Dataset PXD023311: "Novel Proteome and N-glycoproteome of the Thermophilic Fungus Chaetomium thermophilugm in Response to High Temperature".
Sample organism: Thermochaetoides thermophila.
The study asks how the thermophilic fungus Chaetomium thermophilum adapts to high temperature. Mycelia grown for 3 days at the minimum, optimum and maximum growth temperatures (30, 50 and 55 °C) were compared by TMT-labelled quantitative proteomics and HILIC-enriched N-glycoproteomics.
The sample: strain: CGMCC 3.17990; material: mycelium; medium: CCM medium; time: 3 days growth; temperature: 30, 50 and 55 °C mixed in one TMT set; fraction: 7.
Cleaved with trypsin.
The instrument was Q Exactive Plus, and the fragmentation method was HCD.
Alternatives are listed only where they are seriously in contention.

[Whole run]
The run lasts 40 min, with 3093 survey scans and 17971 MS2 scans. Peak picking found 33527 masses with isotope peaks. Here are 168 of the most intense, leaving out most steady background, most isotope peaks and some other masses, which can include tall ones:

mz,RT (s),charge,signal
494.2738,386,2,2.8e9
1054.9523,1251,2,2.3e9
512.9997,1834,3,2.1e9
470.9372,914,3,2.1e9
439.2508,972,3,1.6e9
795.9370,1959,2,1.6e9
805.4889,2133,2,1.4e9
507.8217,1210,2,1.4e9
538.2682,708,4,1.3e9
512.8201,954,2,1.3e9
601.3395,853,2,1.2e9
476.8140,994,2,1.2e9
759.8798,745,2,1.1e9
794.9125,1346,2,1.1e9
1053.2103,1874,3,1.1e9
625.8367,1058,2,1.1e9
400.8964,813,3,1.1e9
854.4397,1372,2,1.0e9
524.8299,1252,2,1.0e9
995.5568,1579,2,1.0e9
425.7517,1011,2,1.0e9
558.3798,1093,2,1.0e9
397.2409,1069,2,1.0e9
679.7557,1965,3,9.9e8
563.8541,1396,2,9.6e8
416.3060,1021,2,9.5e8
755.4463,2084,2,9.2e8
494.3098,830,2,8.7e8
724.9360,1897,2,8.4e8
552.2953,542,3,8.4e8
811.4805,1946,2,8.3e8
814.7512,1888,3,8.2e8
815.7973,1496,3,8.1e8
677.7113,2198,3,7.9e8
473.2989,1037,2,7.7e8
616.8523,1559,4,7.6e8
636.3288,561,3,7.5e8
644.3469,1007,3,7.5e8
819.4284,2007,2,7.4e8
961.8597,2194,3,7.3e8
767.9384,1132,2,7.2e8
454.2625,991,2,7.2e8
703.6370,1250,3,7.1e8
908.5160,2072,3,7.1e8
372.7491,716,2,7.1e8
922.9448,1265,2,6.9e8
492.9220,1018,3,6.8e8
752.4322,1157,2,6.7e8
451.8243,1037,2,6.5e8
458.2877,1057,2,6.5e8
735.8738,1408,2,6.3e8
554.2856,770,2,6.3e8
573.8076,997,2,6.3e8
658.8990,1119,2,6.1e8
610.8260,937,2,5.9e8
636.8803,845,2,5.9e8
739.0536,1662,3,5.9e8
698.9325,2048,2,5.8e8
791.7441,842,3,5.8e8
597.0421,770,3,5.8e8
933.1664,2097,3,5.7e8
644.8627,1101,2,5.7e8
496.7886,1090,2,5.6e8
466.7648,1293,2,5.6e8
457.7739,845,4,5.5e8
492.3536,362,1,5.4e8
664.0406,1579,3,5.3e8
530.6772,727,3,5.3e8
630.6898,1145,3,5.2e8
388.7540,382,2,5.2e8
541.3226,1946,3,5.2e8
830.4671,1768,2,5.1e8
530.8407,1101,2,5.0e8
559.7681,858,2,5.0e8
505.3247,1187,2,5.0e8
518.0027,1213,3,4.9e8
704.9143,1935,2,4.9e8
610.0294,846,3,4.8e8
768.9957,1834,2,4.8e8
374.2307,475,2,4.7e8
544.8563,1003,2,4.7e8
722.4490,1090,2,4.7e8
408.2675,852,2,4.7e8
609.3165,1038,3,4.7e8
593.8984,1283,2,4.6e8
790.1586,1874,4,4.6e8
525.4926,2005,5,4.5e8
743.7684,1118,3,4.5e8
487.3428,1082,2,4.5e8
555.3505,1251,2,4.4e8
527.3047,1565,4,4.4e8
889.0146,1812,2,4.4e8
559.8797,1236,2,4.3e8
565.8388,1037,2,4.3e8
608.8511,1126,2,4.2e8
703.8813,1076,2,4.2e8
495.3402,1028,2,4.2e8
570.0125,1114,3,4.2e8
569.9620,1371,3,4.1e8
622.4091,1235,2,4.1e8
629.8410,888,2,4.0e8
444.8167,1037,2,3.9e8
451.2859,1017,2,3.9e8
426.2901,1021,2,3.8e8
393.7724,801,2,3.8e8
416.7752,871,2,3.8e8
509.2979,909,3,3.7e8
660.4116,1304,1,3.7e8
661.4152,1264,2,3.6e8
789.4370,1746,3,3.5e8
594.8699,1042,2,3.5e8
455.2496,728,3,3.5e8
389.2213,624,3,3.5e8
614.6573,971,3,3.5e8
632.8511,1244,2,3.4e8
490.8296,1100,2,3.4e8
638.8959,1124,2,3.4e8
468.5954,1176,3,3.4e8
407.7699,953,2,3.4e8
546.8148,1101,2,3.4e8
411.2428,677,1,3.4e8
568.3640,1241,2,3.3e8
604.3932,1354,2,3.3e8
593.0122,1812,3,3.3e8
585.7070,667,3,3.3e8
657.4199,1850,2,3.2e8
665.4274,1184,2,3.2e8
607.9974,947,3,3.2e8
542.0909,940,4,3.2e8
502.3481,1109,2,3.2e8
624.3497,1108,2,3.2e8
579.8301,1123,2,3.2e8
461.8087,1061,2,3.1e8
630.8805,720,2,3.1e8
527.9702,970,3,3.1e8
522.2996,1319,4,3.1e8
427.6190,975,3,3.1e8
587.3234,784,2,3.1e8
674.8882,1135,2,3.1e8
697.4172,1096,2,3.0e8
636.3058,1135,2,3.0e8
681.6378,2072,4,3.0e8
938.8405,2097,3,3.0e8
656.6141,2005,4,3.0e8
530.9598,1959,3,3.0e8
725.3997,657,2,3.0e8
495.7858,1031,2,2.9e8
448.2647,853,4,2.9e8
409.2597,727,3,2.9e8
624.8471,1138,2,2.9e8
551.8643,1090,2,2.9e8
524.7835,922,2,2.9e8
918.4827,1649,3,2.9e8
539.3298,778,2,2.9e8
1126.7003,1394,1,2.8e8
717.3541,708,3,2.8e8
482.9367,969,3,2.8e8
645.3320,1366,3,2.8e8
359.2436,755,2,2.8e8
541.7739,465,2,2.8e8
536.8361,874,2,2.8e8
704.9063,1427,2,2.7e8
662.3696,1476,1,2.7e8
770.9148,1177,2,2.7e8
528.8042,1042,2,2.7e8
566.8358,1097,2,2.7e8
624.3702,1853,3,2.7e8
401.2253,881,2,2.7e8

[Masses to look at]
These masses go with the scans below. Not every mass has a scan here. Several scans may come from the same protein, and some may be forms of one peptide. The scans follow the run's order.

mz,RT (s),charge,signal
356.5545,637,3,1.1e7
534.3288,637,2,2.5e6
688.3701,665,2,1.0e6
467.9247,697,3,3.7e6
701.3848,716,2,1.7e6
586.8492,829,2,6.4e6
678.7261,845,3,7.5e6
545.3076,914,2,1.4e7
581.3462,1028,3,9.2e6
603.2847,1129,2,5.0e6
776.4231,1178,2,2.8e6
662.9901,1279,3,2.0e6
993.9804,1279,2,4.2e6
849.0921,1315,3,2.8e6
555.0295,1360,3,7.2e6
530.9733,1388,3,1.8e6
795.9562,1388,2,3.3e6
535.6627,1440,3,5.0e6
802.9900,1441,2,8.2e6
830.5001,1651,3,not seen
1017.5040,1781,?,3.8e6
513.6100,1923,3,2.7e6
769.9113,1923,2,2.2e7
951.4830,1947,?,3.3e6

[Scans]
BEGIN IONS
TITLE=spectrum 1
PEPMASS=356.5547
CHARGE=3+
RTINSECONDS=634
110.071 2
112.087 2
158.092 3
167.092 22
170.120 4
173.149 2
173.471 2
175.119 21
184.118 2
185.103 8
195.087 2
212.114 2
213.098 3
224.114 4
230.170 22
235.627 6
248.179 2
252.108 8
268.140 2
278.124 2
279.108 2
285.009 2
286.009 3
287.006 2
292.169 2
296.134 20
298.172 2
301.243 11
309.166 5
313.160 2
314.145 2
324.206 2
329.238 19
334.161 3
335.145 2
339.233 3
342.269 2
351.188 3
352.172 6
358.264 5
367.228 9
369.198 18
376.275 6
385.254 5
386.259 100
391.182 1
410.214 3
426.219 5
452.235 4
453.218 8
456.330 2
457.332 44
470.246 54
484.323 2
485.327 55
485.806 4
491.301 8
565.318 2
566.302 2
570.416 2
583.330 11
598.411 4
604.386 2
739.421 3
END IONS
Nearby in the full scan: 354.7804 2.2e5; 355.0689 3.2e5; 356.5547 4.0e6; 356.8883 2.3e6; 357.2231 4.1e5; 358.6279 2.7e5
Fragment matches: [(175.119, "y1"), (369.198, "y2"), (185.103, "y2 2+"), (470.246, "y3"), (235.627, "y3 2+"), (583.330, "y4"), (292.169, "y4 2+"), (739.421, "y6"), (329.238, "b1"), (386.259, "b2"), (485.327, "b3"), (598.411, "b4"), (158.092, "y1-NH3"), (351.188, "y2-H2O"), (352.172, "y2-NH3"), (452.235, "y3-H2O"), (453.218, "y3-NH3"), (565.318, "y4-H2O"), (566.302, "y4-NH3"), (301.243, "a1"), (358.264, "a2"), (457.332, "a3"), (570.416, "a4"), (268.140, "int(TH(cam)-CO)"), (278.124, "int(TH(cam)-H2O)"), (296.134, "int(TH(cam))"), (110.071, "H immonium"), (112.087, "R-NH3 immonium"), (230.170, "cleaved tag")]
Sequences that fit:
1. (tmt)-VGVITH(cam)R, fairly high, 90%
From: 40S ribosomal protein S4 (CTHT_0012920, G0S1A6, Chaetomium thermophilum)

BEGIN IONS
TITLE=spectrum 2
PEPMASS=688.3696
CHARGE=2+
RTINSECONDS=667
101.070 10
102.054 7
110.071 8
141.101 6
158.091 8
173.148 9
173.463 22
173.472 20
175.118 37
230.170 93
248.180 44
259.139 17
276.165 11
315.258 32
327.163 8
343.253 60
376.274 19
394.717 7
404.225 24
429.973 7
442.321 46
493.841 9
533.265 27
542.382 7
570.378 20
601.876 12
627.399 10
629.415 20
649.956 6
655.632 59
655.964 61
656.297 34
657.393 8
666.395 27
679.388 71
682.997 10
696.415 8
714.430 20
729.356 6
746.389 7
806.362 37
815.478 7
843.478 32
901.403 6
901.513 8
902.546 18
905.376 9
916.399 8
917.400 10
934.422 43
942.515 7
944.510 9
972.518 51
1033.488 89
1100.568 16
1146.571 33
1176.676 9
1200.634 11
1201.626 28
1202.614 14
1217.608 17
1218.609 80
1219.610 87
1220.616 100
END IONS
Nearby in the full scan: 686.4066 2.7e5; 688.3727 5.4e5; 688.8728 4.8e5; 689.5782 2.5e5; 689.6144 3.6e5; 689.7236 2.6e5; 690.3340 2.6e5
Fragment matches: [(175.118, "y1"), (276.165, "y2"), (404.225, "y3"), (533.265, "y4"), (806.362, "y7"), (934.422, "y8"), (1033.488, "y9"), (343.253, "b1"), (442.321, "b2"), (570.378, "b3"), (627.399, "b4"), (714.430, "b5"), (843.478, "b6"), (972.518, "b7"), (1100.568, "b8"), (1201.626, "b9"), (158.091, "y1-NH3"), (259.139, "y2-NH3"), (916.399, "y8-H2O"), (917.400, "y8-NH3"), (696.415, "b5-H2O"), (315.258, "a1"), (542.382, "a3"), (815.478, "a6"), (101.070, "Q immonium"), (102.054, "E immonium"), (230.170, "cleaved tag")]
Sequences that fit:
1. (tmt)-LVQGSEEQTR, high, 99%
From: YAG7-like dimerisation domain-containing protein (CTHT_0006480, G0RYF2, Chaetomium thermophilum)

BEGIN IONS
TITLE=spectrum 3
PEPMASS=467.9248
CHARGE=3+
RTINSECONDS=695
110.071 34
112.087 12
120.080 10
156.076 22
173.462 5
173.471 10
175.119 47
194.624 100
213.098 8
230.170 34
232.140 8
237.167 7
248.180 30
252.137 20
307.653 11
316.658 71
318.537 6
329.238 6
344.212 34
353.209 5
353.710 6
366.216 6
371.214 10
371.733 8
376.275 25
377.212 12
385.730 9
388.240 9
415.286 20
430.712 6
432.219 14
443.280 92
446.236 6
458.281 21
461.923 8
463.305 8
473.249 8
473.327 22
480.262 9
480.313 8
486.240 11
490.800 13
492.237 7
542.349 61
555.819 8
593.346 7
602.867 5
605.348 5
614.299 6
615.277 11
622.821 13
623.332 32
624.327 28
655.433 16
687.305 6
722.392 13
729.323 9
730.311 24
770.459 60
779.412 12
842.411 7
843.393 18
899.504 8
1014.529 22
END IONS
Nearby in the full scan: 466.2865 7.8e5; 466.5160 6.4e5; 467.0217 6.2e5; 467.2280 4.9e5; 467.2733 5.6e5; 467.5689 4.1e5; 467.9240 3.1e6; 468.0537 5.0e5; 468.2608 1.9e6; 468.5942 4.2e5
Fragment matches: [(175.119, "y1"), (388.240, "y3"), (194.624, "y3 2+"), (252.137, "y4 2+"), (316.658, "y5 2+"), (430.712, "y7 2+"), (344.212, "b1"), (443.280, "b2"), (542.349, "b3"), (655.433, "b4"), (770.459, "b5"), (899.504, "b6"), (1014.529, "b7"), (371.214, "y3-NH3"), (486.240, "y4-NH3"), (614.299, "y5-H2O"), (615.277, "y5-NH3"), (307.653, "y5-H2O 2+"), (729.323, "y6-H2O"), (730.311, "y6-NH3"), (842.411, "y7-H2O"), (843.393, "y7-NH3"), (415.286, "a2"), (461.923, "prec-H2O 3+"), (112.087, "R-NH3 immonium"), (230.170, "cleaved tag")]
Sequences that fit:
1. (tmt)-NVVLDEN(deam)GRR, high, 99%
From: ER membrane protein complex subunit 10 (CTHT_0013520, G0S1G5, Chaetomium thermophilum)

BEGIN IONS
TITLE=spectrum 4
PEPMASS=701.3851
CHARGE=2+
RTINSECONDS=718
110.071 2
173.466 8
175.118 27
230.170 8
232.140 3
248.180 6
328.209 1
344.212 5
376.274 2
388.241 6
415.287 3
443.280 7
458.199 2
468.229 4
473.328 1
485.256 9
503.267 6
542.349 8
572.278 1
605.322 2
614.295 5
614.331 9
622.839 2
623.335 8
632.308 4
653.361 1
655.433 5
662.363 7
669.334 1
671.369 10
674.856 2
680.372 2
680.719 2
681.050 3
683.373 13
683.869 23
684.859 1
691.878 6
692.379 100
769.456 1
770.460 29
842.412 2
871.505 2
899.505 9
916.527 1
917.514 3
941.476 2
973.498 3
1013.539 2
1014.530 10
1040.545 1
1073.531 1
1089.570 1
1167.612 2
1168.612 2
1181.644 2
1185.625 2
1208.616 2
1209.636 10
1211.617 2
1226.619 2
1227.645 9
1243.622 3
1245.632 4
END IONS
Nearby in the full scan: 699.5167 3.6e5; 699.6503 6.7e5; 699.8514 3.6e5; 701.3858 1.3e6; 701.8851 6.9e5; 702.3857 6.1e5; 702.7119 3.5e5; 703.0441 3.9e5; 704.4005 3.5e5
Same neutral mass as scan 3, at another charge and at about the same time. Recurring here: scan 3's b2, b3, b4, b5, b6, b7, y1 and y3.
Fragment matches: [(175.118, "y1"), (388.241, "y3"), (503.267, "y4"), (632.308, "y5"), (344.212, "b1"), (443.280, "b2"), (542.349, "b3"), (655.433, "b4"), (770.460, "b5"), (899.505, "b6"), (1014.530, "b7"), (1227.645, "b9"), (614.331, "b9 2+"), (485.256, "y4-H2O"), (614.295, "y5-H2O"), (842.412, "y7-H2O"), (941.476, "y8-H2O"), (1040.545, "y9-H2O"), (1209.636, "b9-H2O"), (605.322, "b9-H2O 2+"), (415.287, "a2"), (871.505, "a6"), (692.379, "prec-H2O 2+"), (458.199, "int(EN(deam)GR)"), (230.170, "cleaved tag")]
Sequences that fit:
1. (tmt)-NVVLDEN(deam)GRR, high, 98%
From: ER membrane protein complex subunit 10 (CTHT_0013520, G0S1G5, Chaetomium thermophilum)

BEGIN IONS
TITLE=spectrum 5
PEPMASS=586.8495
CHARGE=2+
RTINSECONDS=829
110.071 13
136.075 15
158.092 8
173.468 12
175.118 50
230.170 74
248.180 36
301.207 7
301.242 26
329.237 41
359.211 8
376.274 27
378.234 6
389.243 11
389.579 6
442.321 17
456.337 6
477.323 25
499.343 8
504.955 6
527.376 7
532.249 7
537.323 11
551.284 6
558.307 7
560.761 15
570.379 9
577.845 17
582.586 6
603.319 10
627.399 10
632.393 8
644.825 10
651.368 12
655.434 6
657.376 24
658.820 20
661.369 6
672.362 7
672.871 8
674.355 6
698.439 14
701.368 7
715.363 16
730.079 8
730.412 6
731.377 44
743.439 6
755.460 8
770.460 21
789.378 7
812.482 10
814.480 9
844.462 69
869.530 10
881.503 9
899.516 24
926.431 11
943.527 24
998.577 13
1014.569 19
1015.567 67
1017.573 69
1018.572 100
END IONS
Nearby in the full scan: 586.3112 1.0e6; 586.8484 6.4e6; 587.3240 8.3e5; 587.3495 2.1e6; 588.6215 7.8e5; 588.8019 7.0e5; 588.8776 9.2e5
Fragment matches: [(175.118, "y1"), (603.319, "y7"), (674.355, "y8"), (731.377, "y9"), (844.462, "y10"), (329.237, "b1"), (442.321, "b2"), (499.343, "b3"), (570.379, "b4"), (627.399, "b5"), (698.439, "b6"), (755.460, "b7"), (812.482, "b8"), (899.516, "b9"), (998.577, "b10"), (158.092, "y1-NH3"), (881.503, "b9-H2O"), (301.242, "a1"), (577.845, "prec-H2O 2+"), (230.170, "cleaved tag")]
Sequences that fit:
1. (tmt)-VLGAGAGGSVR, high, 99%
From: non-specific serine/threonine protein kinase (CTHT_0031400, G0S4L2, Chaetomium thermophilum)

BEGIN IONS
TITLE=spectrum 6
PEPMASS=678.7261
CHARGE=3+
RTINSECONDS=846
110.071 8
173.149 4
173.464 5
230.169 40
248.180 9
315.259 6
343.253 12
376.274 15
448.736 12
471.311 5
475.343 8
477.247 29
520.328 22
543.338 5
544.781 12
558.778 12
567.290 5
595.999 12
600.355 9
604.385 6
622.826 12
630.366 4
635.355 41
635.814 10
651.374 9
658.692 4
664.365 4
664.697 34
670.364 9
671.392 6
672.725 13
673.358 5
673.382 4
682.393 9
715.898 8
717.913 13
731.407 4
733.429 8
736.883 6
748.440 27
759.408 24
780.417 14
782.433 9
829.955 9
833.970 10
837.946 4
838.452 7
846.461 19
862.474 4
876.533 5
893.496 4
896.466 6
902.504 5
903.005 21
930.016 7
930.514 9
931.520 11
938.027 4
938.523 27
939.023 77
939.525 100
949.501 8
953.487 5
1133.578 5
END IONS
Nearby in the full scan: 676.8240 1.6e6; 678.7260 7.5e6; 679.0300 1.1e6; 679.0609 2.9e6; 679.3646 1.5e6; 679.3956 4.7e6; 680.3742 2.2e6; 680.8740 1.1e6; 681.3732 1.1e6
Fragment matches: [(376.274, "y1"), (475.343, "y2"), (604.385, "y3"), (733.429, "y4"), (862.474, "y5"), (949.501, "y6"), (682.393, "y8 2+"), (717.913, "y9 2+"), (782.433, "y10 2+"), (846.461, "y11 2+"), (343.253, "b1"), (471.311, "b2"), (600.355, "b3"), (671.392, "b4"), (543.338, "b6 2+"), (651.374, "b8 2+"), (715.898, "b9 2+"), (780.417, "b10 2+"), (829.955, "b11 2+"), (673.382, "y8-H2O 2+"), (837.946, "y11-NH3 2+"), (315.259, "a1"), (672.725, "prec-H2O 3+"), (230.169, "cleaved tag"), (838.452, "y11-NH3 2+ M+1")]
Sequences that fit:
1. (tmt)-LQEAGK(tmt)SEEEVK(tmt), high, 99%
From: Translationally-controlled tumor protein homolog (CTHT_0070020, G0SHH3, Chaetomium thermophilum)

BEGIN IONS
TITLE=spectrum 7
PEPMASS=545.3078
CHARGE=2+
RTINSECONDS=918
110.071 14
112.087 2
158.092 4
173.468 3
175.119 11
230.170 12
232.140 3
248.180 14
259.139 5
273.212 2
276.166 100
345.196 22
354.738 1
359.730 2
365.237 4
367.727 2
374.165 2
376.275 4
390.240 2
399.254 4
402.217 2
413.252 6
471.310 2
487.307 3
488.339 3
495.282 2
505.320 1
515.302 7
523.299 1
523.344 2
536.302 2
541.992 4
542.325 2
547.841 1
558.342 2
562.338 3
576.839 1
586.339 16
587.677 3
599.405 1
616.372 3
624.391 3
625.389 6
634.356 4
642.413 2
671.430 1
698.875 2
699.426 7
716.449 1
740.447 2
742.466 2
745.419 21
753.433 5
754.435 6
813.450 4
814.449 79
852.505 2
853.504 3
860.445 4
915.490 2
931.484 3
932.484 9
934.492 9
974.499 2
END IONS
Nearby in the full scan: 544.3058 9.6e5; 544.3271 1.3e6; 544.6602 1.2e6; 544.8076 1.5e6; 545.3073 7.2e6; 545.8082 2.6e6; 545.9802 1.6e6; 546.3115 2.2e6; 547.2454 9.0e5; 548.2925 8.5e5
Fragment matches: [(175.119, "y1"), (276.166, "y2"), (745.419, "y7"), (345.196, "b1"), (402.217, "b2"), (515.302, "b3"), (586.339, "b4"), (699.426, "b5"), (814.449, "b6"), (915.490, "b7"), (158.092, "y1-NH3"), (259.139, "y2-NH3"), (374.165, "y3-NH3"), (487.307, "a3"), (558.342, "a4"), (671.430, "a5"), (536.302, "prec-H2O 2+"), (112.087, "R-NH3 immonium"), (230.170, "cleaved tag")]
Sequences that fit:
1. (tmt)-N(deam)GLAIDTR, high, 99%
From: ATP-dependent 6-phosphofructokinase (CTHT_0014530, G0S1R4, Chaetomium thermophilum)

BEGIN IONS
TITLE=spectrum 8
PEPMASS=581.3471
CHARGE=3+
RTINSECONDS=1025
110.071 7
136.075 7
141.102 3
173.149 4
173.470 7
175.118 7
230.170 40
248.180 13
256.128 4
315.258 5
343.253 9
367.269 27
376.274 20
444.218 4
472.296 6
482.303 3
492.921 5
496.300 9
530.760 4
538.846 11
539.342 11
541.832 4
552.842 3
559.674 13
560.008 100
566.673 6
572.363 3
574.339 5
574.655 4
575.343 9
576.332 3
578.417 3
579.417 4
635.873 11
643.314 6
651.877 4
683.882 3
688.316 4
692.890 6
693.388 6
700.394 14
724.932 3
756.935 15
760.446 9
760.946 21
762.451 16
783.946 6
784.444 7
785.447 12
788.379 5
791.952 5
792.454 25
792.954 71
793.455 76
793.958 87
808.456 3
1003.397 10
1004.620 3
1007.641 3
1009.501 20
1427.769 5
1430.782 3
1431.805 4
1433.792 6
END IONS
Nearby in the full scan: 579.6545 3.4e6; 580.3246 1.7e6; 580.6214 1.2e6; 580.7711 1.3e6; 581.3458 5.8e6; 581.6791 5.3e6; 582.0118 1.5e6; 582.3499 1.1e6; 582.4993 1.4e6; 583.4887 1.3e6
Fragment matches: [(376.274, "y1"), (367.269, "y2 2+"), (541.832, "y5 2+"), (635.873, "y7 2+"), (700.394, "y8 2+"), (343.253, "b1"), (472.296, "b2"), (1009.501, "b7"), (683.882, "b8 2+"), (315.258, "a1"), (575.343, "prec-H2O 3+"), (230.170, "cleaved tag")]
Sequences that fit:
1. (tmt)-LQ(deam)STSFDK(tmt)K(tmt), high, 98%
From: Translationally-controlled tumor protein homolog (CTHT_0070020, G0SHH3, Chaetomium thermophilum)

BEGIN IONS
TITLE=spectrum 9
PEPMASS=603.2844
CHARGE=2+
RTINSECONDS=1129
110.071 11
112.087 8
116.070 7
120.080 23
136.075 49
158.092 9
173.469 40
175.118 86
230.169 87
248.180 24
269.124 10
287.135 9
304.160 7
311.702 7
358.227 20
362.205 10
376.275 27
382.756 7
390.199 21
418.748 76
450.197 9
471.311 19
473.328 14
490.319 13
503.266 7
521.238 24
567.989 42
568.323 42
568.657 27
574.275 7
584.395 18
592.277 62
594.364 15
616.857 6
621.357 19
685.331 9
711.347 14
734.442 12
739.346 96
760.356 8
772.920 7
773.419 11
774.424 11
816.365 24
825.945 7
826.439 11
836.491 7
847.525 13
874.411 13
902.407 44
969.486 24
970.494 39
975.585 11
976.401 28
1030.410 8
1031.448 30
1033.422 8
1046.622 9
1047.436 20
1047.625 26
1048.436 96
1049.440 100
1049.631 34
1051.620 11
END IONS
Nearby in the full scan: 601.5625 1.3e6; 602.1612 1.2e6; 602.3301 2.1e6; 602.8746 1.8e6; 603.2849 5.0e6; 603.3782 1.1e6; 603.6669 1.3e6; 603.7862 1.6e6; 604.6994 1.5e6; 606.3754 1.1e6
Fragment matches: [(175.118, "y1"), (304.160, "y2"), (685.331, "y5"), (816.365, "y6"), (390.199, "b1"), (521.238, "b2"), (592.277, "b3"), (739.346, "b4"), (902.407, "b5"), (1031.448, "b6"), (158.092, "y1-NH3"), (287.135, "y2-NH3"), (450.197, "y3-NH3"), (362.205, "a1"), (711.347, "a4"), (874.411, "a5"), (112.087, "R-NH3 immonium"), (120.080, "F immonium"), (136.075, "Y immonium"), (230.169, "cleaved tag")]
Sequences that fit:
1. (tmt)-C(cam)MAFYER, high, 99%
From: ATP-dependent 6-phosphofructokinase (CTHT_0014530, G0S1R4, Chaetomium thermophilum)

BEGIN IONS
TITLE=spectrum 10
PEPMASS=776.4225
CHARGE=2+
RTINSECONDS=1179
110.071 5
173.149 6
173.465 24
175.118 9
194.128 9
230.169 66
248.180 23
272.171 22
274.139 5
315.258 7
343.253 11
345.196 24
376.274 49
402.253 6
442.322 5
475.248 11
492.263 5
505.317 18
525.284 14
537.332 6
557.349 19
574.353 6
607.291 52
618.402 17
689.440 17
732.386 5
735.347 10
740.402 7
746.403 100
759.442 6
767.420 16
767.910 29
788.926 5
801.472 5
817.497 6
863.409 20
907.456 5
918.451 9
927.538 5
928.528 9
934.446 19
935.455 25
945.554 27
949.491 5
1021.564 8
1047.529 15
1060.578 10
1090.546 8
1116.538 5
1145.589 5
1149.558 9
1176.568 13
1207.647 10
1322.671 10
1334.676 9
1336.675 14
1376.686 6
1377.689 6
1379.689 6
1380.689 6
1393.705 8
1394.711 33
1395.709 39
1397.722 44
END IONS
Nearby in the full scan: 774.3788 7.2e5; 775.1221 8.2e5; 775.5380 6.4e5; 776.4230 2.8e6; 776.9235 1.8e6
Fragment matches: [(376.274, "y1"), (505.317, "y2"), (618.402, "y3"), (689.440, "y4"), (817.497, "y5"), (945.554, "y6"), (1060.578, "y7"), (1207.647, "y8"), (345.196, "b1"), (492.263, "b2"), (607.291, "b3"), (735.347, "b4"), (863.409, "b5"), (934.446, "b6"), (1047.529, "b7"), (1176.568, "b8"), (927.538, "y6-H2O"), (928.528, "y6-NH3"), (767.420, "prec-H2O 2+"), (767.910, "prec-NH3 2+"), (230.169, "cleaved tag")]
Sequences that fit:
1. (tmt)-DFDQQALEK(tmt), high, 99%
From: non-specific serine/threonine protein kinase (CTHT_0031400, G0S4L2, Chaetomium thermophilum)

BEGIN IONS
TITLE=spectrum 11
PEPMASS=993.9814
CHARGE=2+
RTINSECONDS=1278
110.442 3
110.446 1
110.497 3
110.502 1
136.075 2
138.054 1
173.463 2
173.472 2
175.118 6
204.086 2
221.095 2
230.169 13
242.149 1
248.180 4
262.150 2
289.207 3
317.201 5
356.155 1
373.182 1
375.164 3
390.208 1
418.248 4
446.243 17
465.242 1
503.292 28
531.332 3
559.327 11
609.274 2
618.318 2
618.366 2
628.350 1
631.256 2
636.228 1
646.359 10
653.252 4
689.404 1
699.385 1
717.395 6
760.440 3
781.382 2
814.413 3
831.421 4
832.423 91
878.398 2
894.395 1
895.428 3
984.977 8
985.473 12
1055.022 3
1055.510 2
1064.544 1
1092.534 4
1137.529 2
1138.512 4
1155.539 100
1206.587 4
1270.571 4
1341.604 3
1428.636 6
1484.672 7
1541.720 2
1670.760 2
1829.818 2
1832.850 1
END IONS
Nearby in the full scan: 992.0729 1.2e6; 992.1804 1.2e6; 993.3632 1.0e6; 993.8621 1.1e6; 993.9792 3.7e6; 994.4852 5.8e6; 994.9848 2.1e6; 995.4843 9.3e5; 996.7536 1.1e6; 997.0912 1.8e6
Fragment matches: [(175.118, "y1"), (262.150, "y2"), (390.208, "y3"), (503.292, "y4"), (618.318, "y5"), (781.382, "y6"), (895.428, "y7"), (1155.539, "y9"), (1270.571, "y10"), (1341.604, "y11"), (1428.636, "y12"), (1541.720, "y13"), (1670.760, "y14"), (317.201, "b1"), (446.243, "b2"), (559.327, "b3"), (646.359, "b4"), (717.395, "b5"), (832.423, "b6"), (1092.534, "b8"), (1206.587, "b9"), (1484.672, "b11"), (373.182, "y3-NH3"), (878.398, "y7-NH3"), (1137.529, "y9-H2O"), (1138.512, "y9-NH3"), (628.350, "b4-H2O"), (699.385, "b5-H2O"), (814.413, "b6-H2O"), (289.207, "a1"), (418.248, "a2"), (531.332, "a3"), (618.366, "a4"), (689.404, "a5"), (1064.544, "a8"), (984.977, "prec-H2O 2+"), (985.473, "prec-NH3 2+"), (242.149, "int(LQ)"), (375.164, "int(PYN)"), (653.252, "int(PYNYD)"), (136.075, "Y immonium"), (230.169, "cleaved tag")]
Sequences that fit:
1. (tmt)-SELSADPYNYDLQSR, high, 99%
From: Zinc finger domain-containing protein (CTHT_0030290, G0S3Q9, Chaetomium thermophilum)

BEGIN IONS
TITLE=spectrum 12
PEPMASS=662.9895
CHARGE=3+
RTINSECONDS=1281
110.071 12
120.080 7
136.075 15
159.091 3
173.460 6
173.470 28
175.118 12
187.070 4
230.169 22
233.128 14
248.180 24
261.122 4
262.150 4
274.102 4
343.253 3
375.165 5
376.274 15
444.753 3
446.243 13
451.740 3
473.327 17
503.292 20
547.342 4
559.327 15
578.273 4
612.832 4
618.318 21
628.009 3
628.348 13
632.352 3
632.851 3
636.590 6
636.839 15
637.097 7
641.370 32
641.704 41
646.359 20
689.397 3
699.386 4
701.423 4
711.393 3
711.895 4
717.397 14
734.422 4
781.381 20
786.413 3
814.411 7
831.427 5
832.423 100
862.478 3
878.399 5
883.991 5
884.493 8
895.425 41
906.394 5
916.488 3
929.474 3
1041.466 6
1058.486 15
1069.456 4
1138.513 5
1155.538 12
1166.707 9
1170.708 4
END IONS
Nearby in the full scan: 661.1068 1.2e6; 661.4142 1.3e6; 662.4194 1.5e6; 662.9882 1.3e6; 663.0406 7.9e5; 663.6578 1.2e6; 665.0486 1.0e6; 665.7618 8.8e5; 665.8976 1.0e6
Same neutral mass as scan 11, in a different charge state and at about the same time. Shared peaks include scan 11's b6, y1, y2, y4, y5, y6, y7 and y9.
Fragment matches: [(175.118, "y1"), (262.150, "y2"), (503.292, "y4"), (618.318, "y5"), (781.381, "y6"), (895.425, "y7"), (1058.486, "y8"), (1155.538, "y9"), (578.273, "y9 2+"), (446.243, "b2"), (559.327, "b3"), (646.359, "b4"), (717.397, "b5"), (832.423, "b6"), (929.474, "b7"), (878.399, "y7-NH3"), (1041.466, "y8-NH3"), (1138.513, "y9-NH3"), (628.348, "b4-H2O"), (699.386, "b5-H2O"), (814.411, "b6-H2O"), (689.397, "a5"), (187.070, "int(AD)"), (233.128, "int(PY-CO)"), (261.122, "int(PY)"), (274.102, "int(SAD)"), (375.165, "int(PYN)"), (136.075, "Y immonium"), (230.169, "cleaved tag")]
Sequences that fit:
1. (tmt)-SELSADPYNYDLQSR, high, 99%
From: Zinc finger domain-containing protein (CTHT_0030290, G0S3Q9, Chaetomium thermophilum)

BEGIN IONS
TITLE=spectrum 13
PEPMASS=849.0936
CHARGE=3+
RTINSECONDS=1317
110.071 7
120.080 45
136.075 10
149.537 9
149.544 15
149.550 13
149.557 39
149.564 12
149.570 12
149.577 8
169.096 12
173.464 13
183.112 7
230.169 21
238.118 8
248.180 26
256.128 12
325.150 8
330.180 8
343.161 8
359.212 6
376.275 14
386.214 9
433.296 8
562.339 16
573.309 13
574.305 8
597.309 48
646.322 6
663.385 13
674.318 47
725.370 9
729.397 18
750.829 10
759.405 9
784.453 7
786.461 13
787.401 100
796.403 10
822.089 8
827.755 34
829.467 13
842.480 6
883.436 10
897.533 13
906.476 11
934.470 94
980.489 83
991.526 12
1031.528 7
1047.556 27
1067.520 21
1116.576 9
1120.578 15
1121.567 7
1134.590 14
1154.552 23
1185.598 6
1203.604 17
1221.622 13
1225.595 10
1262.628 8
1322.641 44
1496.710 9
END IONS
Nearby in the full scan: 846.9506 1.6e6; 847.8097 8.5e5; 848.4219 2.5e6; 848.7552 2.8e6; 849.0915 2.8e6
Fragment matches: [(376.275, "y1"), (433.296, "y2"), (562.339, "y3"), (663.385, "y4"), (359.212, "b1"), (573.309, "b3"), (729.397, "b5"), (991.526, "b7"), (1120.578, "b8"), (906.476, "y6-NH3"), (1262.628, "y9-CH4SO"), (827.755, "prec-CH4SO 3+"), (136.075, "Y immonium"), (230.169, "cleaved tag")]
Sequences that fit:
1. (tmt)-EVDGVVYEVDC(cam)QM(ox)ITEGK(tmt), fairly high, 90%
From: Translationally-controlled tumor protein homolog (CTHT_0070020, G0SHH3, Chaetomium thermophilum)
Further peaks fit a co-eluting peptide: (tmt)-GEEELFISSPASSPSAQPNPNR [z=3] - y3 386.214, y5 597.309, b4 674.318, y6 725.370, b5 787.401, y7 796.403, y8 883.436, b6 934.470, y9 980.489, b7 1047.556, y10 1067.520, b8 1134.590, y11 1154.552, b9 1221.622, y12 1225.595, y13 1322.641, y15 1496.710

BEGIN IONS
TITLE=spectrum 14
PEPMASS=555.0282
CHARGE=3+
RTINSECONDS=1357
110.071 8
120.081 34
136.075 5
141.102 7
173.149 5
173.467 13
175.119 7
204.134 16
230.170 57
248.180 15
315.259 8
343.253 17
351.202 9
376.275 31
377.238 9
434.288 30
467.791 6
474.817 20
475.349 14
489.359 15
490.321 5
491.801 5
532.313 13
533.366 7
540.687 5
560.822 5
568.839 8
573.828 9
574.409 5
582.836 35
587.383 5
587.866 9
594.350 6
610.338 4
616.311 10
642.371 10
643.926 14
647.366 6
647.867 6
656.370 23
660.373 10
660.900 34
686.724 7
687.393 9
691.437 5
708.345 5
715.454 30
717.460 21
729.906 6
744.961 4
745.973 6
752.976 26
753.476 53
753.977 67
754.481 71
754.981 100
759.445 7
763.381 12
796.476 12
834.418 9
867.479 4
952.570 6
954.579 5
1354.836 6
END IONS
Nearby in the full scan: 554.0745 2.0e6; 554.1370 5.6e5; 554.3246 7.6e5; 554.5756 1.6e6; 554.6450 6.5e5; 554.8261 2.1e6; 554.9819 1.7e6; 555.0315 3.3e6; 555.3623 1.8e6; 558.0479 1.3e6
Fragment matches: [(376.275, "y1"), (489.359, "y2"), (715.454, "y4"), (587.383, "y6 2+"), (643.926, "y7 2+"), (377.238, "b1"), (490.321, "b2"), (474.817, "b4 2+"), (587.866, "b6 2+"), (120.081, "F immonium"), (230.170, "cleaved tag")]
Sequences that fit:
1. (tmt)-FLTK(tmt)PELK(tmt), high, 98%
From: Ribosome biogenesis protein ENP2 (ENP2, G0S902, Chaetomium thermophilum)

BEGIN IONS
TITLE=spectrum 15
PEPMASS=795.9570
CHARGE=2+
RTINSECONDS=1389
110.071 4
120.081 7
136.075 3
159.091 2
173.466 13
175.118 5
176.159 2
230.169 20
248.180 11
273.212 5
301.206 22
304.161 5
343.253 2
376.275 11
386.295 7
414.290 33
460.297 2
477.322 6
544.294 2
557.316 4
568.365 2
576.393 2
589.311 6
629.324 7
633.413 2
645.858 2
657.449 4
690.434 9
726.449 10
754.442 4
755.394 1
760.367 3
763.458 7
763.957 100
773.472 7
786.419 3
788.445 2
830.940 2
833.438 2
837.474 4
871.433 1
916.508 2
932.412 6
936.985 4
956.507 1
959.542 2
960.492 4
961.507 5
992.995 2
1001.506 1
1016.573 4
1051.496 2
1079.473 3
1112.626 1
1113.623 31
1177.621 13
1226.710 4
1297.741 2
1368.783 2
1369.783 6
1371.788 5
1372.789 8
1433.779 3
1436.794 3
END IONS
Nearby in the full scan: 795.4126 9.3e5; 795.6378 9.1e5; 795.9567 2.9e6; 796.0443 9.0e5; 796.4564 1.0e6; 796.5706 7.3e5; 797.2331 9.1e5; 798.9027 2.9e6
Fragment matches: [(376.275, "y1"), (477.322, "y2"), (576.393, "y3"), (633.413, "y4"), (690.434, "y5"), (837.474, "y6"), (1177.621, "y9"), (589.311, "y9 2+"), (645.858, "y10 2+"), (301.206, "b1"), (414.290, "b2"), (568.365, "b4"), (754.442, "b5"), (460.297, "y2-NH3"), (773.472, "y6-CH4SO"), (959.542, "y7-CH4SO"), (1016.573, "y8-CH4SO"), (1113.623, "y9-CH4SO"), (557.316, "y9-CH4SO 2+"), (1226.710, "y10-CH4SO"), (273.212, "a1"), (386.295, "a2"), (726.449, "a5"), (763.957, "prec-CH4SO 2+"), (159.091, "W immonium"), (230.169, "cleaved tag")]
Sequences that fit:
1. (tmt)-ALPGWM(ox)GGVTK(tmt), high, 99%
From: Mitochondrial aspartate-glutamate transporter AGC1 (CTHT_0052990, G0SDU1, Chaetomium thermophilum)

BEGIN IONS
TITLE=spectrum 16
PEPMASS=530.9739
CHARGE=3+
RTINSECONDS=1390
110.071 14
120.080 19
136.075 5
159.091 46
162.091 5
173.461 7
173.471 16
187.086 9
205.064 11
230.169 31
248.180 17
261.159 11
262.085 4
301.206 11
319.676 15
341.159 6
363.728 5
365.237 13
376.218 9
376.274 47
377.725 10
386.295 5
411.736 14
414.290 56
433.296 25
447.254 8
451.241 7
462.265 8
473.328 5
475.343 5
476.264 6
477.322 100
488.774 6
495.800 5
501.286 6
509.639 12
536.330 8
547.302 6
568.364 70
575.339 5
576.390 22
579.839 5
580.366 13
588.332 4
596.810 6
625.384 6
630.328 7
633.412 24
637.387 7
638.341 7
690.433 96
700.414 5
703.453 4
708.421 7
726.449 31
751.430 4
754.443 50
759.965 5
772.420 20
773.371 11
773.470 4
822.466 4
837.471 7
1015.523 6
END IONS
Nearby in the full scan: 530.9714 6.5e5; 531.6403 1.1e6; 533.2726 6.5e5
Same neutral mass as scan 15, in a different charge state and at about the same time. Shared peaks include that scan's b4, b5, y1, y2, y3, y4, y5 and y6.
Fragment matches: [(376.274, "y1"), (477.322, "y2"), (576.390, "y3"), (633.412, "y4"), (690.433, "y5"), (837.471, "y6"), (301.206, "b1"), (414.290, "b2"), (568.364, "b4"), (754.443, "b5"), (1015.523, "b8"), (773.470, "y6-CH4SO"), (386.295, "a2"), (726.449, "a5"), (509.639, "prec-CH4SO 3+"), (205.064, "int(M(ox)G)"), (262.085, "int(M(ox)GG)"), (341.159, "int(PGW)"), (159.091, "W immonium"), (230.169, "cleaved tag")]
Sequences that fit:
1. (tmt)-ALPGWM(ox)GGVTK(tmt), high, 99%
From: Mitochondrial aspartate-glutamate transporter AGC1 (CTHT_0052990, G0SDU1, Chaetomium thermophilum)

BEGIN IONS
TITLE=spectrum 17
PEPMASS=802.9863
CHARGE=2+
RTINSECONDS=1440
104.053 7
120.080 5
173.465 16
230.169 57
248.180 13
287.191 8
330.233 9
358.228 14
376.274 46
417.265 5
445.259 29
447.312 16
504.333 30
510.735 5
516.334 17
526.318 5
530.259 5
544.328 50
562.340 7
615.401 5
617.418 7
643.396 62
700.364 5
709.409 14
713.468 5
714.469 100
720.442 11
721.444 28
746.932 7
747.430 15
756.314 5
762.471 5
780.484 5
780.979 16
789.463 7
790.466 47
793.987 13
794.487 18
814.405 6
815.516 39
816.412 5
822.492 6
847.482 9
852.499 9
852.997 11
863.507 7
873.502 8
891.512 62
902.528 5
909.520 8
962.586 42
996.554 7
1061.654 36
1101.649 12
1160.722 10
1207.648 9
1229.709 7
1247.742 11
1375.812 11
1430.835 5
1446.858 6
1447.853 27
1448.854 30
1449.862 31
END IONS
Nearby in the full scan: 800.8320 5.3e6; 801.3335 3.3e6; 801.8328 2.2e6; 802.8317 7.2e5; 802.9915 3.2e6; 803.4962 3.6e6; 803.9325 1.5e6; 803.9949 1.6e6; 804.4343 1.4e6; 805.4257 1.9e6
Fragment matches: [(376.274, "y1"), (504.333, "y2"), (617.418, "y3"), (714.469, "y4"), (815.516, "y5"), (962.586, "y6"), (1061.654, "y7"), (1160.722, "y8"), (287.191, "b1"), (358.228, "b2"), (445.259, "b3"), (544.328, "b4"), (643.396, "b5"), (790.466, "b6"), (891.512, "b7"), (1101.649, "b9"), (1229.709, "b10"), (526.318, "b4-H2O"), (873.502, "b7-H2O"), (330.233, "a2"), (417.265, "a3"), (516.334, "a4"), (615.401, "a5"), (762.471, "a6"), (793.987, "prec-H2O 2+"), (120.080, "F immonium"), (230.169, "cleaved tag"), (794.487, "prec-H2O 2+ M+1")]
Sequences that fit:
1. (tmt)-GASVVFTPIQK(tmt), fairly high, 90%
From: ATP-dependent 6-phosphofructokinase (CTHT_0014530, G0S1R4, Chaetomium thermophilum)

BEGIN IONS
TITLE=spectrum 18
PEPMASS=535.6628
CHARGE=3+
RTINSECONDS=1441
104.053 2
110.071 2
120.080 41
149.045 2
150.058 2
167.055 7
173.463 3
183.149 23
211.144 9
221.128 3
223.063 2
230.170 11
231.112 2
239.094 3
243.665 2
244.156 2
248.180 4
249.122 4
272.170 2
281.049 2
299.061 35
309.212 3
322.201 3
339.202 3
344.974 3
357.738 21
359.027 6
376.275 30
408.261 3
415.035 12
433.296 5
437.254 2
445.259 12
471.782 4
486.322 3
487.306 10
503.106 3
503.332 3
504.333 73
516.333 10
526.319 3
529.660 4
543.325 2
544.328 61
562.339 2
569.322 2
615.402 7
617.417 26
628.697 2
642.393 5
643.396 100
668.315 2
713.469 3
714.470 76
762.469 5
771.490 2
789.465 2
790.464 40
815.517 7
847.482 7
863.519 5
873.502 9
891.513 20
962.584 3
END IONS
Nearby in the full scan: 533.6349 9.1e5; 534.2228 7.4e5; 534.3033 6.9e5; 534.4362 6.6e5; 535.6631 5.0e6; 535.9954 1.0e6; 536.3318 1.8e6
Same neutral mass as scan 17, in a different charge state and at about the same time. Recurring here: that scan's b6, b7, y1, y2, y3, y4, y5 and y6.
Fragment matches: [(376.275, "y1"), (504.333, "y2"), (617.417, "y3"), (309.212, "y3 2+"), (714.470, "y4"), (357.738, "y4 2+"), (815.517, "y5"), (408.261, "y5 2+"), (962.584, "y6"), (445.259, "b3"), (544.328, "b4"), (643.396, "b5"), (790.464, "b6"), (891.513, "b7"), (486.322, "y2-H2O"), (487.306, "y2-NH3"), (244.156, "y2-NH3 2+"), (526.319, "b4-H2O"), (873.502, "b7-H2O"), (516.333, "a4"), (615.402, "a5"), (762.469, "a6"), (863.519, "a7"), (529.660, "prec-H2O 3+"), (183.149, "int(PI-CO)"), (211.144, "int(PI)"), (221.128, "int(FT-CO)"), (231.112, "int(FT-H2O)"), (249.122, "int(FT)"), (339.202, "int(PIQ)"), (120.080, "F immonium"), (230.170, "cleaved tag")]
Sequences that fit:
1. (tmt)-GASVVFTPIQK(tmt), high, 99%
From: ATP-dependent 6-phosphofructokinase (CTHT_0014530, G0S1R4, Chaetomium thermophilum)

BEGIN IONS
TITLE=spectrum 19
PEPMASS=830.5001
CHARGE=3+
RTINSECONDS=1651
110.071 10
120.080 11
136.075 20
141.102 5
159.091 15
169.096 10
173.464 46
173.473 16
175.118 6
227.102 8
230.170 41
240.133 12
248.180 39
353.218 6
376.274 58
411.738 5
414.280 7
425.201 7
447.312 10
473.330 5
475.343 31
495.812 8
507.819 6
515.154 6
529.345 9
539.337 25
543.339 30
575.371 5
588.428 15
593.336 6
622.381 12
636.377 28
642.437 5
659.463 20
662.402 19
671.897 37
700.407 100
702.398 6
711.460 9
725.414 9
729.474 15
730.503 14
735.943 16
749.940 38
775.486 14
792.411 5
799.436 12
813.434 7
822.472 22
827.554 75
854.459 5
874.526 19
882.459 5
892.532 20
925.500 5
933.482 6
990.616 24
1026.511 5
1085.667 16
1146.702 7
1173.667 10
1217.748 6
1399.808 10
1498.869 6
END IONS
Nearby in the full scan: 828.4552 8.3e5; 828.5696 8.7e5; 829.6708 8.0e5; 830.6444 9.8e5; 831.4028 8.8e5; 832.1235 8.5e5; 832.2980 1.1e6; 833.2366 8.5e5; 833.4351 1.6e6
Fragment matches: [(376.274, "y1"), (475.343, "y2"), (588.428, "y3"), (659.463, "y4"), (730.503, "y5"), (827.554, "y6"), (414.280, "y6 2+"), (990.616, "y7"), (495.812, "y7 2+"), (1146.702, "y9"), (1217.748, "y10"), (507.819, "b6 2+"), (1085.667, "b7"), (543.339, "b7 2+"), (636.377, "b8 2+"), (671.897, "b9 2+"), (1399.808, "b10"), (700.407, "b10 2+"), (1498.869, "b11"), (749.940, "b11 2+"), (642.437, "y4-NH3"), (822.472, "b12-H2O 2+"), (141.102, "int(PA-CO)"), (169.096, "int(PA)"), (240.133, "int(PAA)"), (353.218, "int(PAAI)"), (136.075, "Y immonium"), (159.091, "W immonium"), (230.170, "cleaved tag")]
Sequences that fit:
1. (tmt)-K(tmt)LEAGGAWAGVYPAAIVK(tmt) isolated at M+1, high, 99%
From: Phytocyanin domain-containing protein (CTHT_0036010, G0S736, Chaetomium thermophilum)

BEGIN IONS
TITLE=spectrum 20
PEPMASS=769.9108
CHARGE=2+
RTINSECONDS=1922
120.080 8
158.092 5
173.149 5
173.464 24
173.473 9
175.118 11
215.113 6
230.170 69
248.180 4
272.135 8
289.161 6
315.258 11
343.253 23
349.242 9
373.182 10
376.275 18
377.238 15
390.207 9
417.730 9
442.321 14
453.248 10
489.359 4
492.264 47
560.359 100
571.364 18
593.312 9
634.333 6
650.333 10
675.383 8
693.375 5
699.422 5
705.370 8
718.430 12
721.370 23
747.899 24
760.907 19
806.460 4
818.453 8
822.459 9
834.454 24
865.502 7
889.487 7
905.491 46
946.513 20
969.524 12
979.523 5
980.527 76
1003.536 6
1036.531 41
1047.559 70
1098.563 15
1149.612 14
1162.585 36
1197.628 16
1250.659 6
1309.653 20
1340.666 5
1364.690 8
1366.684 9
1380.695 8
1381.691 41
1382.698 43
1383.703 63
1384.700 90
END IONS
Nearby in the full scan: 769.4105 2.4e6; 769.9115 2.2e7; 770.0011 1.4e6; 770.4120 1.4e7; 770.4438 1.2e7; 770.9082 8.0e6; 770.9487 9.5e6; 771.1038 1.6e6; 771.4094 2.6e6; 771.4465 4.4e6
Fragment matches: [(175.118, "y1"), (289.161, "y3"), (390.207, "y4"), (634.333, "y6"), (705.370, "y7"), (818.453, "y8"), (889.487, "y9"), (946.513, "y10"), (1047.559, "y11"), (1162.585, "y12"), (377.238, "b1"), (492.264, "b2"), (593.312, "b3"), (650.333, "b4"), (721.370, "b5"), (834.454, "b6"), (905.491, "b7"), (1036.531, "b8"), (1149.612, "b9"), (1250.659, "b10"), (158.092, "y1-NH3"), (215.113, "y2-NH3"), (272.135, "y3-NH3"), (373.182, "y4-NH3"), (349.242, "a1"), (693.375, "a5"), (806.460, "a6"), (760.907, "prec-H2O 2+"), (120.080, "F immonium"), (230.170, "cleaved tag")]
Sequences that fit:
1. (tmt)-FDTGALAMITGGR, high, 99%
From: 40S ribosomal protein S4 (CTHT_0012920, G0S1A6, Chaetomium thermophilum)
Further peaks fit a co-eluting peptide: (tmt)-IVEFFDPSK(tmt) [z=2] - y1 376.275, b2 442.321, y3 560.359, b3 571.364, y4 675.383, b4 718.430, y5 822.459, b5 865.502, y6 969.524, b6 980.527, y7 1098.563, y8 1197.628

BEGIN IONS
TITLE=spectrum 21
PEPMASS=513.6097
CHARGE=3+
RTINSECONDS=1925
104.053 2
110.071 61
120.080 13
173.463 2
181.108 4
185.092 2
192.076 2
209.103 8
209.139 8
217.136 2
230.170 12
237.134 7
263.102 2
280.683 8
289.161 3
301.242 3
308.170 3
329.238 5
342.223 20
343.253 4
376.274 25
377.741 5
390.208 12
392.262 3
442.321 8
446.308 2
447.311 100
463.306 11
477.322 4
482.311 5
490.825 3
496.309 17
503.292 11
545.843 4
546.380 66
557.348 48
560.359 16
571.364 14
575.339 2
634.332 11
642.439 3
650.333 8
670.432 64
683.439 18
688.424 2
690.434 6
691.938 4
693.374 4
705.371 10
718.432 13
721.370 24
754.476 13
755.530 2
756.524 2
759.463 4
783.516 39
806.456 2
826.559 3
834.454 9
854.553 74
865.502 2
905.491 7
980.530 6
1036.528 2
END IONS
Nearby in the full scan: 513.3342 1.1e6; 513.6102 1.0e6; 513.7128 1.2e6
Same neutral mass as scan 20, at another charge and at about the same time. Recurring here: scan 20's b5, b6, b7, b8, y3, y4, y6 and y7.
Fragment matches: [(289.161, "y3"), (390.208, "y4"), (503.292, "y5"), (634.332, "y6"), (705.371, "y7"), (650.333, "b4"), (721.370, "b5"), (834.454, "b6"), (905.491, "b7"), (1036.528, "b8"), (693.374, "a5"), (806.456, "a6"), (104.053, "M immonium"), (120.080, "F immonium"), (230.170, "cleaved tag")]
Sequences that fit:
1. (tmt)-FDTGALAMITGGR, fairly high, 90%
From: 40S ribosomal protein S4 (CTHT_0012920, G0S1A6, Chaetomium thermophilum)
Further peaks fit a co-eluting peptide: (tmt)-VLDLIAHVAK(tmt) [z=3] - y1 376.274, b2 442.321, y2 447.311, y3 546.380, b3 557.348, b4 670.432, y4 683.439, y5 754.476, b5 783.516, b6 854.553

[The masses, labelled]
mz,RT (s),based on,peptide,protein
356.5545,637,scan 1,(tmt)-VGVITH(cam)R,40S ribosomal protein S4 (G0S1A6)
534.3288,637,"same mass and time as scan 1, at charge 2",(tmt)-VGVITH(cam)R,40S ribosomal protein S4 (G0S1A6)
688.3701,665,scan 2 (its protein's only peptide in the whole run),(tmt)-LVQGSEEQTR,YAG7-like dimerisation domain-containing protein (G0RYF2) (rests on one peptide)
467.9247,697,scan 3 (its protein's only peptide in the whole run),(tmt)-NVVLDEN(deam)GRR,ER membrane protein complex subunit 10 (G0S1G5) (rests on one peptide)
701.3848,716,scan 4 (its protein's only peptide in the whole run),(tmt)-NVVLDEN(deam)GRR,ER membrane protein complex subunit 10 (G0S1G5) (rests on one peptide)
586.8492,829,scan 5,(tmt)-VLGAGAGGSVR,non-specific serine/threonine protein kinase (G0S4L2)
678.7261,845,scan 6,(tmt)-LQEAGK(tmt)SEEEVK(tmt),Translationally-controlled tumor protein homolog (G0SHH3)
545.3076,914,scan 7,(tmt)-N(deam)GLAIDTR,ATP-dependent 6-phosphofructokinase (G0S1R4)
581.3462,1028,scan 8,(tmt)-LQ(deam)STSFDK(tmt)K(tmt),Translationally-controlled tumor protein homolog (G0SHH3)
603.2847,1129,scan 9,(tmt)-C(cam)MAFYER,ATP-dependent 6-phosphofructokinase (G0S1R4)
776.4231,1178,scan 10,(tmt)-DFDQQALEK(tmt),non-specific serine/threonine protein kinase (G0S4L2)
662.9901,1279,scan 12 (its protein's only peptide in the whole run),(tmt)-SELSADPYNYDLQSR,Zinc finger domain-containing protein (G0S3Q9) (rests on one peptide)
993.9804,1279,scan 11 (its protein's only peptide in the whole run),(tmt)-SELSADPYNYDLQSR,Zinc finger domain-containing protein (G0S3Q9) (rests on one peptide)
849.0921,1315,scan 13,(tmt)-EVDGVVYEVDC(cam)QM(ox)ITEGK(tmt),Translationally-controlled tumor protein homolog (G0SHH3)
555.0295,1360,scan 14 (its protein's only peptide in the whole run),(tmt)-FLTK(tmt)PELK(tmt),ENP2 (rests on one peptide)
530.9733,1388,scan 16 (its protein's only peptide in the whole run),(tmt)-ALPGWM(ox)GGVTK(tmt),Mitochondrial aspartate-glutamate transporter AGC1 (G0SDU1) (rests on one peptide)
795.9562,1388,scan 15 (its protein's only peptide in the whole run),(tmt)-ALPGWM(ox)GGVTK(tmt),Mitochondrial aspartate-glutamate transporter AGC1 (G0SDU1) (rests on one peptide)
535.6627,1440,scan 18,(tmt)-GASVVFTPIQK(tmt),ATP-dependent 6-phosphofructokinase (G0S1R4)
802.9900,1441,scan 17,(tmt)-GASVVFTPIQK(tmt),ATP-dependent 6-phosphofructokinase (G0S1R4)
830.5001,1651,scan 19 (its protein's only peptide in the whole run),(tmt)-K(tmt)LEAGGAWAGVYPAAIVK(tmt) isolated at M+1,Phytocyanin domain-containing protein (G0S736) (rests on one peptide)
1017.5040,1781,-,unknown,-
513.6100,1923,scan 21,(tmt)-FDTGALAMITGGR,40S ribosomal protein S4 (G0S1A6)
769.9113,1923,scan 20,(tmt)-FDTGALAMITGGR,40S ribosomal protein S4 (G0S1A6)
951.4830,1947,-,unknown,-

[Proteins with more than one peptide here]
- Scans 1, 20 and 21: 2 peptides of 40S ribosomal protein S4 (CTHT_0012920, G0S1A6, Chaetomium thermophilum). These scans cover residues 175-187 and 192-198 of its 264 residues.
- Scans 5 and 10: 2 peptides of non-specific serine/threonine protein kinase (CTHT_0031400, G0S4L2, Chaetomium thermophilum). These scans cover residues 395-405 and 637-645 of its 760 residues.
- Scans 6, 8 and 13: 3 peptides of Translationally-controlled tumor protein homolog (CTHT_0070020, G0SHH3, Chaetomium thermophilum). These scans cover residues 22-39, 74-82 and 99-110 of its 170 residues.
- Scans 7, 9, 17 and 18: 3 peptides of ATP-dependent 6-phosphofructokinase (CTHT_0014530, G0S1R4, Chaetomium thermophilum). These scans cover residues 229-235, 427-434 and 870-880 of its 936 residues.